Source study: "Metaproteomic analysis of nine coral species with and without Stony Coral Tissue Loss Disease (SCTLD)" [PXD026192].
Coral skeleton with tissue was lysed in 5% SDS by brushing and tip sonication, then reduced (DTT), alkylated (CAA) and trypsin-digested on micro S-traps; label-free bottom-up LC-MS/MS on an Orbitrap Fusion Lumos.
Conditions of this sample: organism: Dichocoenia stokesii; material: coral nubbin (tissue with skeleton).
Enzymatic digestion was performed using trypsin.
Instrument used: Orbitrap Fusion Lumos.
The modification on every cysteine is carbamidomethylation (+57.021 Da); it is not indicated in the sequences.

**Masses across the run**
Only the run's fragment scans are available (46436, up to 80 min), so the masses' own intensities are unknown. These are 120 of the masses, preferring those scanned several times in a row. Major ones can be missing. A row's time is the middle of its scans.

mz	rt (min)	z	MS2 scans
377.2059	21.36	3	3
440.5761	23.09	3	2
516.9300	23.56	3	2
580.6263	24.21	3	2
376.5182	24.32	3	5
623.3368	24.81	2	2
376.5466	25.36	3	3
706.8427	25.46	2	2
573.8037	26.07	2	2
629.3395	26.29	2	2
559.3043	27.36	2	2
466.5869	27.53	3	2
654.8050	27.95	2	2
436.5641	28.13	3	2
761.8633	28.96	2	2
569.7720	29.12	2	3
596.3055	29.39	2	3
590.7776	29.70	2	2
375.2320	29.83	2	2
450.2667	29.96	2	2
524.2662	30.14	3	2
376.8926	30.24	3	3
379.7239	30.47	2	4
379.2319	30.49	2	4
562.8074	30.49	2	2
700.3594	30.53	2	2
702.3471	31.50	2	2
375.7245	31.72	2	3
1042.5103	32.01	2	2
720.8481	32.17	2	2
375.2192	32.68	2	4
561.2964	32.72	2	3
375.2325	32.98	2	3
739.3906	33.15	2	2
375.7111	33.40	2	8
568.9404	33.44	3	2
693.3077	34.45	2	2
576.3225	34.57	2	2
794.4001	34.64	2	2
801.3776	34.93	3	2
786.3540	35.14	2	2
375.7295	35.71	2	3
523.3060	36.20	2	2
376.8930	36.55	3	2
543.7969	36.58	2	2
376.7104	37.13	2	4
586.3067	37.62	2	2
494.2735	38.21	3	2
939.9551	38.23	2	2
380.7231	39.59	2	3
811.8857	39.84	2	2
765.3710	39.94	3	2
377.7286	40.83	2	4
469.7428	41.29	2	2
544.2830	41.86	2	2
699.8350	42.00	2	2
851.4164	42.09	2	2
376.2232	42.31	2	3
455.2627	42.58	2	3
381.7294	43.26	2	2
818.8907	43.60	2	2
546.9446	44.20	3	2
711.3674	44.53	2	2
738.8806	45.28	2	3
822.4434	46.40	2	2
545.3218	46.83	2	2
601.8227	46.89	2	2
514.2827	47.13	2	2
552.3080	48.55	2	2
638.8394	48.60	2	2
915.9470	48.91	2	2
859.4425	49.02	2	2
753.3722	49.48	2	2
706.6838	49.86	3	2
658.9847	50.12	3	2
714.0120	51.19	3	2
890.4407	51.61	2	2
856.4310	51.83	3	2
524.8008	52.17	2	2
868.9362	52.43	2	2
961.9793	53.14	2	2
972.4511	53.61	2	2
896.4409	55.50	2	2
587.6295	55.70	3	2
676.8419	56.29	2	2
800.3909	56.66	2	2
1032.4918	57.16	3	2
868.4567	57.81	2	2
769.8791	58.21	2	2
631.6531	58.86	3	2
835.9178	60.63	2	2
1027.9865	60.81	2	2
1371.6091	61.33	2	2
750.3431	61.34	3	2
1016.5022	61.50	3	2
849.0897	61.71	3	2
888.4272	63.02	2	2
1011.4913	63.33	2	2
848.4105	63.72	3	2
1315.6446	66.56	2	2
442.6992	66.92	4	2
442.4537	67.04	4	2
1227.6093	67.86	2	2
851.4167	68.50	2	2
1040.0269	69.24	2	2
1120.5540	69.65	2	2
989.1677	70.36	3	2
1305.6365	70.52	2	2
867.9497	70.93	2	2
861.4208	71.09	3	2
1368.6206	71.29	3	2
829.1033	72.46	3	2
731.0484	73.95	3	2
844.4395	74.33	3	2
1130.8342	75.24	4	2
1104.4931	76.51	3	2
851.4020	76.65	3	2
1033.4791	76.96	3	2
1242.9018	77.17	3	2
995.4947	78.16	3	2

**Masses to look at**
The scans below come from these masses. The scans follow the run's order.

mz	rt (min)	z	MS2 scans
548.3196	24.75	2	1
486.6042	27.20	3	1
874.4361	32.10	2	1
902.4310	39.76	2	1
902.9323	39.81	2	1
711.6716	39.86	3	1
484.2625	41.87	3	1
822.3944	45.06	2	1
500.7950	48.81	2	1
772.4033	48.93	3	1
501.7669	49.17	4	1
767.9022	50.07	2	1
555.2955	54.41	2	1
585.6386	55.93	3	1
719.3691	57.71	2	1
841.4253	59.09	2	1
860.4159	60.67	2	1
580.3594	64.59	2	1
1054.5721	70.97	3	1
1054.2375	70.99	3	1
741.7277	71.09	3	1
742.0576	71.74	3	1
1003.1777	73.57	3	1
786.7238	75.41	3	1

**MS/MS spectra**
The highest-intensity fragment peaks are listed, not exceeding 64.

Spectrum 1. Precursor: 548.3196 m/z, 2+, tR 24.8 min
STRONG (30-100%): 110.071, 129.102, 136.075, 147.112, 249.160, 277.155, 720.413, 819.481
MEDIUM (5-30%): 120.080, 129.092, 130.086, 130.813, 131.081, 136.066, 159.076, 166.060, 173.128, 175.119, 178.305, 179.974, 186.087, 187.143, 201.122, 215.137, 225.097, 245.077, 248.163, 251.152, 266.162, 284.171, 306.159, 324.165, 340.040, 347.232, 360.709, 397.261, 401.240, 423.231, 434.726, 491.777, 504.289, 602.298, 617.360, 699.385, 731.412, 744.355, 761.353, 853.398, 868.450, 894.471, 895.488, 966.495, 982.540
What it could be:
1. LYVSHVIHK, probability 98%
Annotated peaks: y1 = 147.112 | y2 = 284.171 | y3 = 397.261 | y6 = 720.413 | y6^2 = 360.709 | y7 = 819.481 | y8 = 982.540 | y8^2 = 491.777 | b2 = 277.155 | b6 = 699.385 | y1-H2O = 129.102 | y1-NH3 = 130.086 | y2-H2O = 266.162 | y7-H2O^2 = 401.240 | a2 = 249.160 | internal SH = 225.097 | internal IH = 251.152 | internal VSH = 324.165 | internal VSHV = 423.231 | Imm-H = 110.071 | Imm-Y = 136.075

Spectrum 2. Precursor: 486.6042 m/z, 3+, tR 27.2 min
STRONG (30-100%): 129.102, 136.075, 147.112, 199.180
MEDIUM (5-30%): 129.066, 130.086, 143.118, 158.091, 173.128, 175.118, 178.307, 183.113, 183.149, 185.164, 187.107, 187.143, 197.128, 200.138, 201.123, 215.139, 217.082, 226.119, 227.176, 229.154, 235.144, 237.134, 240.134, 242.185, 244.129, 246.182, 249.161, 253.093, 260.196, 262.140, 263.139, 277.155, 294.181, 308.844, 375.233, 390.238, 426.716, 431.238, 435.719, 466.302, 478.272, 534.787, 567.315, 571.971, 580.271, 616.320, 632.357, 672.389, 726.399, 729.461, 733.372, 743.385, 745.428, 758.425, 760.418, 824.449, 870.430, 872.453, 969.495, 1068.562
What it could be:
1. IIYVVHDEVKDK, probability 99%
Annotated peaks: y1 = 147.112 | y2 = 262.140 | y6 = 733.372 | y7 = 870.430 | y7^2 = 435.719 | y10^2 = 616.320 | b2 = 227.176 | b3 = 390.238 | b8 = 969.495 | b9 = 1068.562 | b9^2 = 534.787 | y1-H2O = 129.102 | y1-NH3 = 130.086 | y2-H2O = 244.129 | y3-NH3^2 = 187.107 | y7-H2O^2 = 426.716 | a2 = 199.180 | Imm-Y = 136.075

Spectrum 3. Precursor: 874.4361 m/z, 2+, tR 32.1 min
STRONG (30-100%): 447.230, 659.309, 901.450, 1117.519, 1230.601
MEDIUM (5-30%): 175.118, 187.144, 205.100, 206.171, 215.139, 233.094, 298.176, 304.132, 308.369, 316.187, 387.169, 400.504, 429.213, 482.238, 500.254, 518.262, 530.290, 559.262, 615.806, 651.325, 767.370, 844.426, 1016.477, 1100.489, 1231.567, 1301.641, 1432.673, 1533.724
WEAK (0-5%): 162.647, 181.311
What it could be:
1. TLTMAITDGGKPDNTGR, probability 99%
Annotated peaks: y1 = 175.118 | y6 = 659.309 | y8 = 844.426 | y9 = 901.450 | y10 = 1016.477 | y11 = 1117.519 | y11^2 = 559.262 | y12 = 1230.601 | y12^2 = 615.806 | y14 = 1432.673 | y15 = 1533.724 | y15^2 = 767.370 | b2 = 215.139 | b3 = 316.187 | b4 = 447.230 | b5 = 518.262 | b13 = 1301.641 | b13^2 = 651.325 | y11-NH3 = 1100.489 | b3-H2O = 298.176 | b4-H2O = 429.213 | b5-H2O = 500.254 | a2 = 187.144 | internal TM-CO = 205.100 | internal TM = 233.094 | internal TMA = 304.132

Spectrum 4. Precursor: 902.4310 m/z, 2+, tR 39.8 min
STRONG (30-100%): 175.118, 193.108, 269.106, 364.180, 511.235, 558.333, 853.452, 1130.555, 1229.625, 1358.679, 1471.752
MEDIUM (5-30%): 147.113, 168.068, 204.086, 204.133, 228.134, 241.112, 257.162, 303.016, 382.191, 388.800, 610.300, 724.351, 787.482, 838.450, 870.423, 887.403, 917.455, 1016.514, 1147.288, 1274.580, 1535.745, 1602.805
What it could be:
1. HMLEVNYPM[+15.9949]DNGIVR, probability 99%
Annotated peaks: y1 = 175.118 | y5 = 558.333 | y8 = 917.455 | y13 = 1535.745 | b2 = 269.106 | b3 = 382.191 | b4 = 511.235 | b5 = 610.300 | b6 = 724.351 | b7 = 887.403 | y2-NH3 = 257.162 | y8-CH4SO = 853.452 | y9-CH4SO = 1016.514 | y10-CH4SO = 1130.555 | y11-CH4SO = 1229.625 | y13-CH4SO = 1471.752 | b3-H2O = 364.180 | a2 = 241.112 | precursor-CH4SO^2 = 870.423

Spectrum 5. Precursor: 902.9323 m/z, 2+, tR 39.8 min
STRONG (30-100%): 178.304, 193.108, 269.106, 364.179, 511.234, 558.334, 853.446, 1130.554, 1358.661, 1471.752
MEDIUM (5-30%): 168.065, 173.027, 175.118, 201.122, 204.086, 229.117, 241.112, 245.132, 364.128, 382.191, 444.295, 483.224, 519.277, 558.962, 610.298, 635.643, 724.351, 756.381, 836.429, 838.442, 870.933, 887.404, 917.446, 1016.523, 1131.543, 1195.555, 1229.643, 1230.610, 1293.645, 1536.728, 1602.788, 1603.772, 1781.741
What it could be:
1. HMLEVNYPM[+15.9949]DNGIVR isolated at M+1, probability 98%
Annotated peaks: y1 = 175.118 | y4 = 444.295 | y5 = 558.334 | y8 = 917.446 | y11 = 1293.645 | b2 = 269.106 | b3 = 382.191 | b4 = 511.234 | b5 = 610.298 | b6 = 724.351 | b7 = 887.404 | y8-CH4SO = 853.446 | y10-CH4SO = 1130.554 | y12-CH4SO = 1358.661 | y13-CH4SO = 1471.752 | y14-CH4SO = 1602.788 | b3-H2O = 364.179 | a2 = 241.112

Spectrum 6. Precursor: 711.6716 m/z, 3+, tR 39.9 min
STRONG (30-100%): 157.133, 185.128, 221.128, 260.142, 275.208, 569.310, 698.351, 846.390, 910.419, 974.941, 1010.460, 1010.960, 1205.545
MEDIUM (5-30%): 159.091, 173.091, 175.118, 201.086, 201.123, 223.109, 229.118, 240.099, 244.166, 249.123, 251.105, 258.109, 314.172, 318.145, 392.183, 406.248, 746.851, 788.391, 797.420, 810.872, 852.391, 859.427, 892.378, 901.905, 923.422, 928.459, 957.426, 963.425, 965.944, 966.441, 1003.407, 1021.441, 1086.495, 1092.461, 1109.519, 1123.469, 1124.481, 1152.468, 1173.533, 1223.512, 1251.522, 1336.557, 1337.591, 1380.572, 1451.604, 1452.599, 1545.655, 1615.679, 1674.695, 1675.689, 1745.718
What it could be:
1. LAEQAER[+14.0157]YEEMAEYMKK, probability 25%
2. LAEQAE[+14.0157]RYEEMAEYMKK, probability 20%
3. LAEQAERYE[+14.0157]EMAEYMKK, probability 20%
4. LAEQAERYEE[+14.0157]MAEYMKK, probability 20%
5. none of these, probability 15%
These differ only in where the modification sits.
Annotated peaks (top candidate): y2 = 275.208 | y3 = 406.248 | y4 = 569.310 | y5 = 698.351 | y12^2 = 810.872 | y13^2 = 846.390 | y14^2 = 910.419 | y15^2 = 974.941 | y16^2 = 1010.460 | b2 = 185.128 | b3 = 314.172 | y14-NH3^2 = 901.905 | y15-H2O^2 = 965.944 | a2 = 157.133 | y15-H2O^2 isotope = 966.441 | y16^2 isotope = 1010.960

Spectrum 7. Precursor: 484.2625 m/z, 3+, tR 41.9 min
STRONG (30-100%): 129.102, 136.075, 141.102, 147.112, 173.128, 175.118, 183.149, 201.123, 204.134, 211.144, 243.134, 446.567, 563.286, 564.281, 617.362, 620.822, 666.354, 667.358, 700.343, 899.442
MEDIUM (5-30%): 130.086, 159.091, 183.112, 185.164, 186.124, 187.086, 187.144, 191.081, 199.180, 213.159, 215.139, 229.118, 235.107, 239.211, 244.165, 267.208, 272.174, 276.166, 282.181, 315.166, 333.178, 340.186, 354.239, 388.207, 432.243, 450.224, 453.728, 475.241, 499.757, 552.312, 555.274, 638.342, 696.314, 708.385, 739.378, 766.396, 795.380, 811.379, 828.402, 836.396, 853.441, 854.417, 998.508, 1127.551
What it could be:
1. LPLEVAQHMVEGK, probability 99%
Annotated peaks: y1 = 147.112 | y2 = 204.134 | y3 = 333.178 | y4 = 432.243 | y5 = 563.286 | y6 = 700.343 | y7 = 828.402 | y8 = 899.442 | y8^2 = 450.224 | y9 = 998.508 | y9^2 = 499.757 | y10 = 1127.551 | y10^2 = 564.281 | y11^2 = 620.822 | y12^3 = 446.567 | b2 = 211.144 | y1-H2O = 129.102 | y1-NH3 = 130.086 | y2-H2O = 186.124 | y3-H2O = 315.166 | y7-NH3 = 811.379 | y10-H2O^2 = 555.274 | a2 = 183.149 | internal PLE = 340.186

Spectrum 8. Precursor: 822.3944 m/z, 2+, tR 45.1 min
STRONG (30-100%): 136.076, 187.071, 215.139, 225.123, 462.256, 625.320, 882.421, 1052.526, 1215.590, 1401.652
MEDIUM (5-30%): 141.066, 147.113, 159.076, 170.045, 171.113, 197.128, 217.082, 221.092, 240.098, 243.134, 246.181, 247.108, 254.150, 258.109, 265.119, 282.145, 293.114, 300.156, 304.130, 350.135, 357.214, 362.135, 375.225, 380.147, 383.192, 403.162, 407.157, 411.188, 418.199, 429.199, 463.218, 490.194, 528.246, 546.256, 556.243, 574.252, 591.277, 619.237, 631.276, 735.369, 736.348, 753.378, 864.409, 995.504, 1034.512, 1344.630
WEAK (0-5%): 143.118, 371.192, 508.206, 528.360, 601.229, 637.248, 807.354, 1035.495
What it could be:
1. ELGEYGIQ[+0.9840]QYSEVK, probability 99%
Annotated peaks: y1 = 147.113 | y2 = 246.181 | y3 = 375.225 | y4 = 462.256 | y5 = 625.320 | y6 = 753.378 | y7 = 882.421 | y8 = 995.504 | y9 = 1052.526 | y10 = 1215.590 | y11 = 1344.630 | y12 = 1401.652 | b2 = 243.134 | b3 = 300.156 | b4 = 429.199 | y3-H2O = 357.214 | y6-H2O = 735.369 | y6-NH3 = 736.348 | y7-H2O = 864.409 | y9-H2O = 1034.512 | y9-NH3 = 1035.495 | b2-H2O = 225.123 | b3-H2O = 282.145 | b4-H2O = 411.188 | b5-H2O = 574.252 | b6-H2O = 631.276 | a2 = 215.139 | internal LG-CO = 143.118 | internal GE-CO = 159.076 | internal LG = 171.113 | internal GE = 187.071 | internal SE = 217.082 | internal YG = 221.092 | internal Q[+0.9840]Q = 258.109 | internal EY-CO = 265.119 | internal EY = 293.114 | internal GEY = 350.135 | internal YSE-H2O = 362.135 | internal IQ[+0.9840]Q = 371.192 | internal YSE = 380.147 | internal GEYG = 407.157 | internal LGEY = 463.218 | internal Q[+0.9840]QYS = 508.206 | Imm-Y = 136.076

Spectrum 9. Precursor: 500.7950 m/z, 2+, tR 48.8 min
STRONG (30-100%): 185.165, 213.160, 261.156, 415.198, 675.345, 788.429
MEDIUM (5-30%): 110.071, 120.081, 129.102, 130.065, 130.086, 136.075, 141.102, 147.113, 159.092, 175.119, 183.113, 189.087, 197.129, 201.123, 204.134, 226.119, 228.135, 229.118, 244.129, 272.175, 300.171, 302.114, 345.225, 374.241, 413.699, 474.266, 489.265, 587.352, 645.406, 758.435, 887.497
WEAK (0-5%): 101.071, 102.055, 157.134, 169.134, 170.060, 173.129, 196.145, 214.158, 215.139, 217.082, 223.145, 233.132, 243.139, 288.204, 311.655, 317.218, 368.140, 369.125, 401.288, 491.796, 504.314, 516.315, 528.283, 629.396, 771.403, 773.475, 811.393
What it could be:
1. LVLWDINK, probability 99%
Annotated peaks: y1 = 147.113 | y2 = 261.156 | y3 = 374.241 | y4 = 489.265 | y5 = 675.345 | y6 = 788.429 | y7 = 887.497 | b2 = 213.160 | y1-H2O = 129.102 | y1-NH3 = 130.086 | y2-NH3 = 244.129 | y6-NH3 = 771.403 | a2 = 185.165 | internal DI-CO = 201.123 | internal IN = 228.135 | internal DI = 229.118 | internal LW-CO = 272.175 | internal LW = 300.171 | internal WD = 302.114 | internal LWD = 415.198 | internal LWDI = 528.283 | Imm-W = 159.092

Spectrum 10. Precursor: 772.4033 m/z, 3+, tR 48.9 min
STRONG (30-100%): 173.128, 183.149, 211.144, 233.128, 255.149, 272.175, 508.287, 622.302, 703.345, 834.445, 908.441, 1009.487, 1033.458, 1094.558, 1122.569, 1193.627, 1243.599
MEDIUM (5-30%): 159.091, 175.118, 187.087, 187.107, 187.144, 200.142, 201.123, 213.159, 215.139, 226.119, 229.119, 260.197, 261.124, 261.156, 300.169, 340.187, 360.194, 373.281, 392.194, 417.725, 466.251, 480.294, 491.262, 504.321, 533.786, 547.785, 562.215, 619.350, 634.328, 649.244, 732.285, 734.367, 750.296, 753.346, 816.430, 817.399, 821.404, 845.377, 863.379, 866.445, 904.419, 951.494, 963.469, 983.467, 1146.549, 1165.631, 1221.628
What it could be:
1. SIAVHPTQPYVLTSSDDMLIK, probability 99%
Annotated peaks: y2 = 260.197 | y3 = 373.281 | y3^2 = 187.144 | y4 = 504.321 | y5 = 619.350 | y6 = 734.367 | y7 = 821.404 | y8 = 908.441 | y9 = 1009.487 | y10 = 1122.569 | y11 = 1221.628 | b2 = 201.123 | b5 = 508.287 | b8 = 834.445 | b8^2 = 417.725 | b9^2 = 466.251 | b10 = 1094.558 | b10^2 = 547.785 | b11 = 1193.627 | b8-H2O = 816.430 | a2 = 173.128 | a5 = 480.294 | a11 = 1165.631 | internal VL = 213.159 | internal LT = 215.139 | internal QP = 226.119 | internal PY-CO = 233.128 | internal PY = 261.124 | internal PYV = 360.194
Likely co-fragmented peptide: WLPLESNPDVMNK, 2+, precursor 771.89. Ions: y2 = 261.156 | b2 = 300.169 | y3 = 392.194 | y4 = 491.262 | y6 = 703.345 | y8 = 904.419 | y9 = 1033.458 | y10 = 1146.549 | y11 = 1243.599

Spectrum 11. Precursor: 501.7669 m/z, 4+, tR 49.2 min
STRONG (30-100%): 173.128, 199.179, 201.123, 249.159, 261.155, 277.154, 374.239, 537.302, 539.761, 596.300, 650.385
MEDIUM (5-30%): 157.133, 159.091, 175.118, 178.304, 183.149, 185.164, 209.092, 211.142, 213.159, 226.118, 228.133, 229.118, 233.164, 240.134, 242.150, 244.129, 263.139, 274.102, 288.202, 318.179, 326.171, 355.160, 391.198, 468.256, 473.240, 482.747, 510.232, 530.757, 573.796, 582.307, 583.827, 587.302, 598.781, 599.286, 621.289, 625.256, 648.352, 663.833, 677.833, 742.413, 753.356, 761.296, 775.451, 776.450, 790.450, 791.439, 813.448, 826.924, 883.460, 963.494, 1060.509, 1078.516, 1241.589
What it could be:
1. DGTVHDKPLDIYLYLNK, probability 99%
Annotated peaks: y2 = 261.155 | y3 = 374.239 | y4 = 537.302 | y5 = 650.385 | y6 = 813.448 | b3 = 274.102 | b5 = 510.232 | b6 = 625.256 | b7 = 753.356 | b9 = 963.494 | b10 = 1078.516 | b10^2 = 539.761 | b11^2 = 596.300 | b12^2 = 677.833 | y2-NH3 = 244.129 | b4-H2O = 355.160 | b9-H2O^2 = 473.240 | b10-H2O = 1060.509 | b10-H2O^2 = 530.757 | b11-H2O^2 = 587.302 | internal TV-CO = 173.128 | internal PL-CO = 183.149 | internal TV = 201.123 | internal PL = 211.142 | internal LN = 228.133 | internal LD = 229.118 | internal IY-CO = 249.159 | internal IY = 277.154 | internal PLD = 326.171 | internal YLN = 391.198

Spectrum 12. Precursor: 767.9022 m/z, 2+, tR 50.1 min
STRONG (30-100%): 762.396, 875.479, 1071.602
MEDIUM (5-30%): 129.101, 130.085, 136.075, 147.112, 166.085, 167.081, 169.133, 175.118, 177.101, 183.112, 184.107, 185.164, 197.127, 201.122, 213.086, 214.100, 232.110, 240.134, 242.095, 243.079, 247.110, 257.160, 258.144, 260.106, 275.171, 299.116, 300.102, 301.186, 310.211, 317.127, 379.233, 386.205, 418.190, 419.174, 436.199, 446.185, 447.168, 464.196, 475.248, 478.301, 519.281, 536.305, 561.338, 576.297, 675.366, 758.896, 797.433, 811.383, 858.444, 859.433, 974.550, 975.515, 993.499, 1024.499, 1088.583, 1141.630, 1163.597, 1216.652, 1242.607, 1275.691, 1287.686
What it could be:
1. QMGFPVLSVTAEQK, probability 99%
Annotated peaks: y1 = 147.112 | y2 = 275.171 | y4 = 475.248 | y5 = 576.297 | y6 = 675.366 | y7 = 762.396 | y8 = 875.479 | y9 = 974.550 | y10 = 1071.602 | y10^2 = 536.305 | y12 = 1275.691 | b2 = 260.106 | b3 = 317.127 | b4 = 464.196 | y1-H2O = 129.101 | y1-NH3 = 130.085 | y2-H2O = 257.160 | y2-NH3 = 258.144 | y3-H2O = 386.205 | b2-H2O = 242.095 | b2-NH3 = 243.079 | b3-H2O = 299.116 | b3-NH3 = 300.102 | b4-H2O = 446.185 | b4-NH3 = 447.168 | b12-H2O = 1242.607 | a2 = 232.110 | a4 = 436.199 | precursor-H2O^2 = 758.896 | internal PV-CO = 169.133 | internal LS-H2O = 183.112 | internal PV = 197.127 | internal LS = 201.122 | internal PVL = 310.211

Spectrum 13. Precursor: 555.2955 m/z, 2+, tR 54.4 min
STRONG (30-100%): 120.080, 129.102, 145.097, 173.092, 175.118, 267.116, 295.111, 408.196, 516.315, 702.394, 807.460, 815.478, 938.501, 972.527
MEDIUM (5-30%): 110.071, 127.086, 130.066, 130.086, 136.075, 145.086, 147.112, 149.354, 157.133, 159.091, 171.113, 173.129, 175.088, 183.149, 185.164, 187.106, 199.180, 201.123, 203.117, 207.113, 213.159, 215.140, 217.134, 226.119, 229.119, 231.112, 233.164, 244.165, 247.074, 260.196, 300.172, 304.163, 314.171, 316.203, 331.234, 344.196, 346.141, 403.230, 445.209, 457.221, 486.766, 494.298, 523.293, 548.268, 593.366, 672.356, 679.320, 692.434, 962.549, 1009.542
What it could be:
1. M[+15.9949]FLWLVER, probability 99%
Annotated peaks: y1 = 175.118 | y2 = 304.163 | y3 = 403.230 | y4 = 516.315 | y5 = 702.394 | y6 = 815.478 | y7 = 962.549 | b2 = 295.111 | b3 = 408.196 | b2-CH4SO = 231.112 | b3-CH4SO = 344.196 | a2 = 267.116 | precursor-CH4SO^2 = 523.293 | internal LV-CO = 185.164 | internal VE-CO = 201.123 | internal LV = 213.159 | internal VE = 229.119 | internal LW = 300.172 | Imm-F = 120.080 | Imm-W = 159.091

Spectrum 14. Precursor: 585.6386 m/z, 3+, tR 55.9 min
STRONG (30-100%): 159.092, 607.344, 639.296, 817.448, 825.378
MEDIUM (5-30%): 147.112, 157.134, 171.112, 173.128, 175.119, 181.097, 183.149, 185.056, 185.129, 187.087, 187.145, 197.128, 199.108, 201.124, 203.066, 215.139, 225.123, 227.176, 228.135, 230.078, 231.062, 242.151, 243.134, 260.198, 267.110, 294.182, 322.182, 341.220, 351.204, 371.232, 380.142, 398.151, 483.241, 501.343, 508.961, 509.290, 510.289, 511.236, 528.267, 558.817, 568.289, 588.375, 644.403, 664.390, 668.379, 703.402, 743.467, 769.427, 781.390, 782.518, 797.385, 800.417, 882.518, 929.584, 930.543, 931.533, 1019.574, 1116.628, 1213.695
What it could be:
1. DDPTLPPHLTAFVGFK, probability 90%
Annotated peaks: y1 = 147.112 | y2 = 294.182 | y3 = 351.204 | y6 = 668.379 | y7 = 769.427 | y8 = 882.518 | y9 = 1019.574 | y9^2 = 510.289 | y10 = 1116.628 | y10^2 = 558.817 | y11 = 1213.695 | y11^2 = 607.344 | y14^3 = 508.961 | b2 = 231.062 | b6 = 639.296 | a2 = 203.066 | y14^3 isotope = 509.290

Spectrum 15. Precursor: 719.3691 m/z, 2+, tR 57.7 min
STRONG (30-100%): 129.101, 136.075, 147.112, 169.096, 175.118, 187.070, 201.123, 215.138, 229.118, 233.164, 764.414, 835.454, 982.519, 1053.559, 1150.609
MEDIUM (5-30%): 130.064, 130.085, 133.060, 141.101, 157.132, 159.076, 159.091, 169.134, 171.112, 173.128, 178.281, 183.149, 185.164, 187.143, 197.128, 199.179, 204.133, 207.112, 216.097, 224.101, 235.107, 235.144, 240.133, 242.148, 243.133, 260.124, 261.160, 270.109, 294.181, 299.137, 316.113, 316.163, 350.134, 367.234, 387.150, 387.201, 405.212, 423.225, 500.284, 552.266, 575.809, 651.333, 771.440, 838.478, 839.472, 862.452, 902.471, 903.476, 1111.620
What it could be:
1. EGTPAFALVEEFK, probability 99%
Annotated peaks: y1 = 147.112 | y2 = 294.181 | y3 = 423.225 | y4 = 552.266 | y5 = 651.333 | y6 = 764.414 | y7 = 835.454 | y8 = 982.519 | y9 = 1053.559 | y10 = 1150.609 | y10^2 = 575.809 | b2 = 187.070 | y1-H2O = 129.101 | y1-NH3 = 130.085 | y3-H2O = 405.212 | b3-H2O = 270.109 | a2 = 159.076 | a3 = 260.124 | internal PAF = 316.163 | internal PAFA = 387.201 | internal PAFAL = 500.284

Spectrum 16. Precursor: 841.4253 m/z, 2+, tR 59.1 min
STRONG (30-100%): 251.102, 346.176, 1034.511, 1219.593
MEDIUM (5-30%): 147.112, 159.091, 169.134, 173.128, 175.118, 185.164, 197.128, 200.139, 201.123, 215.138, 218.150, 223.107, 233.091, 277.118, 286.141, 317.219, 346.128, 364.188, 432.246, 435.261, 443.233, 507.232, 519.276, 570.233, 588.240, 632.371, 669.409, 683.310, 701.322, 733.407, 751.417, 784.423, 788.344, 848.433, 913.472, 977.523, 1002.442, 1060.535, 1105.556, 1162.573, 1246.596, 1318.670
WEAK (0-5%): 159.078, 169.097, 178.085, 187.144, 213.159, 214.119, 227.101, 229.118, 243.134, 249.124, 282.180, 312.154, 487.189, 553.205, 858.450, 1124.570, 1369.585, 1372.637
What it could be: not identified

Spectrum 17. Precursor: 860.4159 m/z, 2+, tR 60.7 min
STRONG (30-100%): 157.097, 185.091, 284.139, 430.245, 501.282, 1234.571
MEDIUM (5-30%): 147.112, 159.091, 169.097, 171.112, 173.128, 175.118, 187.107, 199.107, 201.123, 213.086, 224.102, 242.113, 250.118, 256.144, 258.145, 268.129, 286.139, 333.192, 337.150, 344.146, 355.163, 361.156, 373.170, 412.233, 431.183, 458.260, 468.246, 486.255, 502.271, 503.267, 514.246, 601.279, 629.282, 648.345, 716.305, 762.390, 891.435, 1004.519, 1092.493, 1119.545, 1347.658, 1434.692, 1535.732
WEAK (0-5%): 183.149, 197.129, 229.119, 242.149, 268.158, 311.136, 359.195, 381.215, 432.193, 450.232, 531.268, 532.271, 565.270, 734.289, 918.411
What it could be:
1. SPTSLDDIENFAPWK, probability 99%
Annotated peaks: y1 = 147.112 | y2 = 333.192 | y3 = 430.245 | y4 = 501.282 | y5 = 648.345 | y6 = 762.390 | y7 = 891.435 | y8 = 1004.519 | y9 = 1119.545 | y10 = 1234.571 | y11 = 1347.658 | y12 = 1434.692 | y13 = 1535.732 | b2 = 185.091 | b3 = 286.139 | b4 = 373.170 | b5 = 486.255 | b6 = 601.279 | b7 = 716.305 | y3-H2O = 412.233 | b3-H2O = 268.129 | b4-H2O = 355.163 | b5-H2O = 468.246 | a2 = 157.097 | a3 = 258.145 | a5 = 458.260 | internal AP = 169.097 | internal PT-CO = 171.112 | internal SL-CO = 173.128 | internal PT = 199.107 | internal SL = 201.123 | internal LD = 229.119 | internal PW-CO = 256.144 | internal PW = 284.139 | internal LDD = 344.146 | internal PTSLD = 514.246 | Imm-W = 159.091

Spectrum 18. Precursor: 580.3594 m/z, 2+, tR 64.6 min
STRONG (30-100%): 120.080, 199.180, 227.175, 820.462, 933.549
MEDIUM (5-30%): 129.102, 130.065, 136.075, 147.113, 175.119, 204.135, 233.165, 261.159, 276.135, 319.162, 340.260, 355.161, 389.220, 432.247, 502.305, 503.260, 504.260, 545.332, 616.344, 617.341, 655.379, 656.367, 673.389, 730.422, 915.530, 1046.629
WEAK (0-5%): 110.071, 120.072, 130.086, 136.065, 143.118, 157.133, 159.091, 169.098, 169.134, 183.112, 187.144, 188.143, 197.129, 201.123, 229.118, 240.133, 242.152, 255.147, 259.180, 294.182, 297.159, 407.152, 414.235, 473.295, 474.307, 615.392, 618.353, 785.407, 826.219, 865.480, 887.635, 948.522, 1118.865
What it could be:
1. LLLFQLVEGK, probability 99%
Annotated peaks: y1 = 147.113 | y2 = 204.135 | y4 = 432.247 | y5 = 545.332 | y6 = 673.389 | y7 = 820.462 | y8 = 933.549 | y9 = 1046.629 | b2 = 227.175 | b3 = 340.260 | b5 = 615.392 | y1-H2O = 129.102 | y1-NH3 = 130.086 | y4-H2O = 414.235 | y6-H2O = 655.379 | y6-NH3 = 656.367 | y8-H2O = 915.530 | a2 = 199.180 | internal VE-CO = 201.123 | internal VE = 229.118 | internal LF-CO = 233.165 | internal QL = 242.152 | internal LF = 261.159 | internal FQ = 276.135 | internal LFQ = 389.220 | internal LLFQ = 502.305 | Imm-F = 120.080

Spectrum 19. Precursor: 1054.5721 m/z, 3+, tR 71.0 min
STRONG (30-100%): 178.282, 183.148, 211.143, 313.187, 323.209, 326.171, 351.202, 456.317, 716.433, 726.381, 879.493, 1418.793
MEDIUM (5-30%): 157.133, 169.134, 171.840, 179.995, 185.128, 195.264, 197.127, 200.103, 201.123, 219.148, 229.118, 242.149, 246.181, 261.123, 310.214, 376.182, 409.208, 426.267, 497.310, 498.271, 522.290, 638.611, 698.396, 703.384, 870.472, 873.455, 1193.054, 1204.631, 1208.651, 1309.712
What it could be:
1. AIQIAQSGTPGPVFVEFPIDTLYPYPLVK isolated at M+1, probability 90%
Annotated peaks: y2 = 246.181 | y4 = 456.317 | y6 = 716.433 | y7 = 879.493 | y10 = 1208.651 | y12 = 1418.793 | b2 = 185.128 | b3 = 313.187 | b4 = 426.267 | b5 = 497.310 | b9 = 870.472 | a2 = 157.133 | internal PV-CO = 169.134 | internal PI-CO = 183.148 | internal PV = 197.127 | internal AQ = 200.103 | internal VE-CO = 201.123 | internal PI = 211.143 | internal VE = 229.118 | internal IQ = 242.149 | internal YP = 261.123 | internal PLV = 310.214 | internal PID = 326.171 | internal PGPV = 351.202 | internal PGPVF = 498.271

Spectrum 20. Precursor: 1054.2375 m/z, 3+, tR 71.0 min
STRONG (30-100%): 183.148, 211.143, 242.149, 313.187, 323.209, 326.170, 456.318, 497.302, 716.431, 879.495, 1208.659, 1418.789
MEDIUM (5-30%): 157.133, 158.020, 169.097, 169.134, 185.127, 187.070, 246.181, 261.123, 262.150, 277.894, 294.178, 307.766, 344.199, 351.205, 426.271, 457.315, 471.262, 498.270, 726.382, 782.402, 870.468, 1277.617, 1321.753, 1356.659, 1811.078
What it could be:
1. AIQIAQSGTPGPVFVEFPIDTLYPYPLVK, probability 90%
Annotated peaks: y2 = 246.181 | y4 = 456.318 | y6 = 716.431 | y7 = 879.495 | y10 = 1208.659 | y11 = 1321.753 | y12 = 1418.789 | b2 = 185.127 | b3 = 313.187 | b4 = 426.271 | b5 = 497.302 | b9 = 870.468 | a2 = 157.133 | internal PI-CO = 183.148 | internal PI = 211.143 | internal IQ = 242.149 | internal YP = 261.123 | internal PID = 326.170 | internal PVF = 344.199 | internal PGPV = 351.205 | internal PYPL = 471.262 | internal PGPVF = 498.270

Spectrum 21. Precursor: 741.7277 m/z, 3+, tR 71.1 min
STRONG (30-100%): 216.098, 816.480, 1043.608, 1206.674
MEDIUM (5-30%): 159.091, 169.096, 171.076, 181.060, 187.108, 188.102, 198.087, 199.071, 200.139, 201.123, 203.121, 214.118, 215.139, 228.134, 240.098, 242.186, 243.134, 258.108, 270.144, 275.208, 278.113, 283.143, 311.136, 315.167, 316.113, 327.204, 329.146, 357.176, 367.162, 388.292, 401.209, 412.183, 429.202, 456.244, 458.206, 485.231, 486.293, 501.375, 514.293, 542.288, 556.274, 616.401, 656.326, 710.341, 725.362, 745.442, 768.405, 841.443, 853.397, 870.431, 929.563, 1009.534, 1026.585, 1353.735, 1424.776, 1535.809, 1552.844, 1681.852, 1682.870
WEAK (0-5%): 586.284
What it could be:
1. TNVNIEQAFYNLAEDILKK, probability 99%
Annotated peaks: y2 = 275.208 | y3 = 388.292 | y4 = 501.375 | y5 = 616.401 | y6 = 745.442 | y7 = 816.480 | y8 = 929.563 | y9 = 1043.608 | y10 = 1206.674 | y11 = 1353.735 | y12 = 1424.776 | y13 = 1552.844 | y14^2 = 841.443 | b2 = 216.098 | b3 = 315.167 | b4 = 429.202 | b5 = 542.288 | b8 = 870.431 | y9-NH3 = 1026.585 | y13-NH3 = 1535.809 | y13-NH3^2 = 768.405 | b2-H2O = 198.087 | b2-NH3 = 199.071 | b4-NH3 = 412.183 | b8-NH3 = 853.397 | a2 = 188.102 | a5 = 514.293 | internal NI-CO = 200.139 | internal NV = 214.118 | internal IE-CO = 215.139 | internal NI = 228.134 | internal EQ-H2O = 240.098 | internal LK = 242.186 | internal IE = 243.134 | internal EQ = 258.108 | internal YN = 278.113 | internal FY-CO = 283.143 | internal FY = 311.136 | internal AED = 316.113 | internal VNI = 327.204 | internal EQA = 329.146 | internal NIE = 357.176 | internal VNIE = 456.244 | internal NIEQ = 485.231

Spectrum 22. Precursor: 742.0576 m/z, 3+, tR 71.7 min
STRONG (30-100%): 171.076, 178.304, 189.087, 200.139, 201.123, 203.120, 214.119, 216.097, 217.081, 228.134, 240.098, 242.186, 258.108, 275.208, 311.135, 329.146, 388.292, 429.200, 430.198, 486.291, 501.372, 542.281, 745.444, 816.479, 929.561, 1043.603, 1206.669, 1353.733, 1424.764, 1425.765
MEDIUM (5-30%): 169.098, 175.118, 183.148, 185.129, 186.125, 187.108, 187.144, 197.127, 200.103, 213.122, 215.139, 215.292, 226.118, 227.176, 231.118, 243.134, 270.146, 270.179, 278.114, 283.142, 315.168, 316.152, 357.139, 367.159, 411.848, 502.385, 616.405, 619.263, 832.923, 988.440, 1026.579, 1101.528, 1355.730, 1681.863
What it could be:
1. TN[+0.9840]VNIEQAFYNLAEDILKK, probability 40%
2. TNVN[+0.9840]IEQAFYNLAEDILKK, probability 30%
3. TNVNIEQAFYNLAEDILKK isolated at M+1, probability 25%
Annotated peaks (top candidate): y2 = 275.208 | y3 = 388.292 | y4 = 501.372 | y5 = 616.405 | y6 = 745.444 | y7 = 816.479 | y8 = 929.561 | y9 = 1043.603 | y10 = 1206.669 | y11 = 1353.733 | y12 = 1424.764 | y14 = 1681.863 | b2 = 217.081 | b3 = 316.152 | b4 = 430.198 | y9-NH3 = 1026.579 | y14-NH3^2 = 832.923 | a2 = 189.087 | internal N[+0.9840]VN = 329.146 | internal LAED = 429.200 | y12 isotope = 1425.765

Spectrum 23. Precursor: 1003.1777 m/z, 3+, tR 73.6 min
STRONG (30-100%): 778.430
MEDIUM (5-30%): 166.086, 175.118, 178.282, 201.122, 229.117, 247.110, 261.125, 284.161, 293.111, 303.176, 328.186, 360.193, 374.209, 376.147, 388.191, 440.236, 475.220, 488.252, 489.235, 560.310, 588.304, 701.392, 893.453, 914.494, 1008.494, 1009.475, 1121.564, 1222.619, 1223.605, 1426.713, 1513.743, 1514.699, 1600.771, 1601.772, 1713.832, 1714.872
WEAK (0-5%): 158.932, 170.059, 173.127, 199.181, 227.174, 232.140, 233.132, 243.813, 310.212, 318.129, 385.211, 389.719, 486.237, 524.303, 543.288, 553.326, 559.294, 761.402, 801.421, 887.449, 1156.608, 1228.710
What it could be: no peptide assigned

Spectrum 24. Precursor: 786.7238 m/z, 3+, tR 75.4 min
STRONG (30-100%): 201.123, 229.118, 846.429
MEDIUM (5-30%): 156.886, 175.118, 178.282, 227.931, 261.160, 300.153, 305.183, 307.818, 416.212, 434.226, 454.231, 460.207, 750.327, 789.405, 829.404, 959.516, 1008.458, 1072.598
What it could be:
1. DLATAYDIYMELIGNLQEGTK, probability 55%
2. DLATAYDIYMELLGNLQEGTK, probability 35%
I/L variants: identical fragment masses.
Annotated peaks (top candidate): y3 = 305.183 | y4 = 434.226 | y7 = 789.405 | y8 = 846.429 | y9 = 959.516 | y10 = 1072.598 | b2 = 229.118 | b3 = 300.153 | b7 = 750.327 | y4-H2O = 416.212 | y8-NH3 = 829.404 | b5-H2O = 454.231 | b9-H2O = 1008.458 | a2 = 201.123

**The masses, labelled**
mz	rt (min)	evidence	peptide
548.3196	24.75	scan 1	LYVSHVIHK
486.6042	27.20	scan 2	IIYVVHDEVKDK
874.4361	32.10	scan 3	TLTMAITDGGKPDNTGR
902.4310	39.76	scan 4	HMLEVNYPM[+15.9949]DNGIVR
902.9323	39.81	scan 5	HMLEVNYPM[+15.9949]DNGIVR isolated at M+1
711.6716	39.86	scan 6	LAEQAER[+14.0157]YEEMAEYMKK (site uncertain)
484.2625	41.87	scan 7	LPLEVAQHMVEGK
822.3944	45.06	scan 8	ELGEYGIQ[+0.9840]QYSEVK
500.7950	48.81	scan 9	LVLWDINK
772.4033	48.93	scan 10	SIAVHPTQPYVLTSSDDMLIK
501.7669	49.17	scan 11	DGTVHDKPLDIYLYLNK
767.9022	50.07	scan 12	QMGFPVLSVTAEQK
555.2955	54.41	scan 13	M[+15.9949]FLWLVER
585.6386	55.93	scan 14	DDPTLPPHLTAFVGFK
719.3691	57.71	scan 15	EGTPAFALVEEFK
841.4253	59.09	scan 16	unknown
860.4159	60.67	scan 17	SPTSLDDIENFAPWK
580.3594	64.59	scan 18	LLLFQLVEGK
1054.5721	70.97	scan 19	AIQIAQSGTPGPVFVEFPIDTLYPYPLVK isolated at M+1
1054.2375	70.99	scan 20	AIQIAQSGTPGPVFVEFPIDTLYPYPLVK
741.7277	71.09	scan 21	TNVNIEQAFYNLAEDILKK
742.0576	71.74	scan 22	TN[+0.9840]VNIEQAFYNLAEDILKK (modification uncertain)
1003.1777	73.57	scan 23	unknown
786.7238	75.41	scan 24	DLATAYDIYMELIGNLQEGTK (I or L uncertain)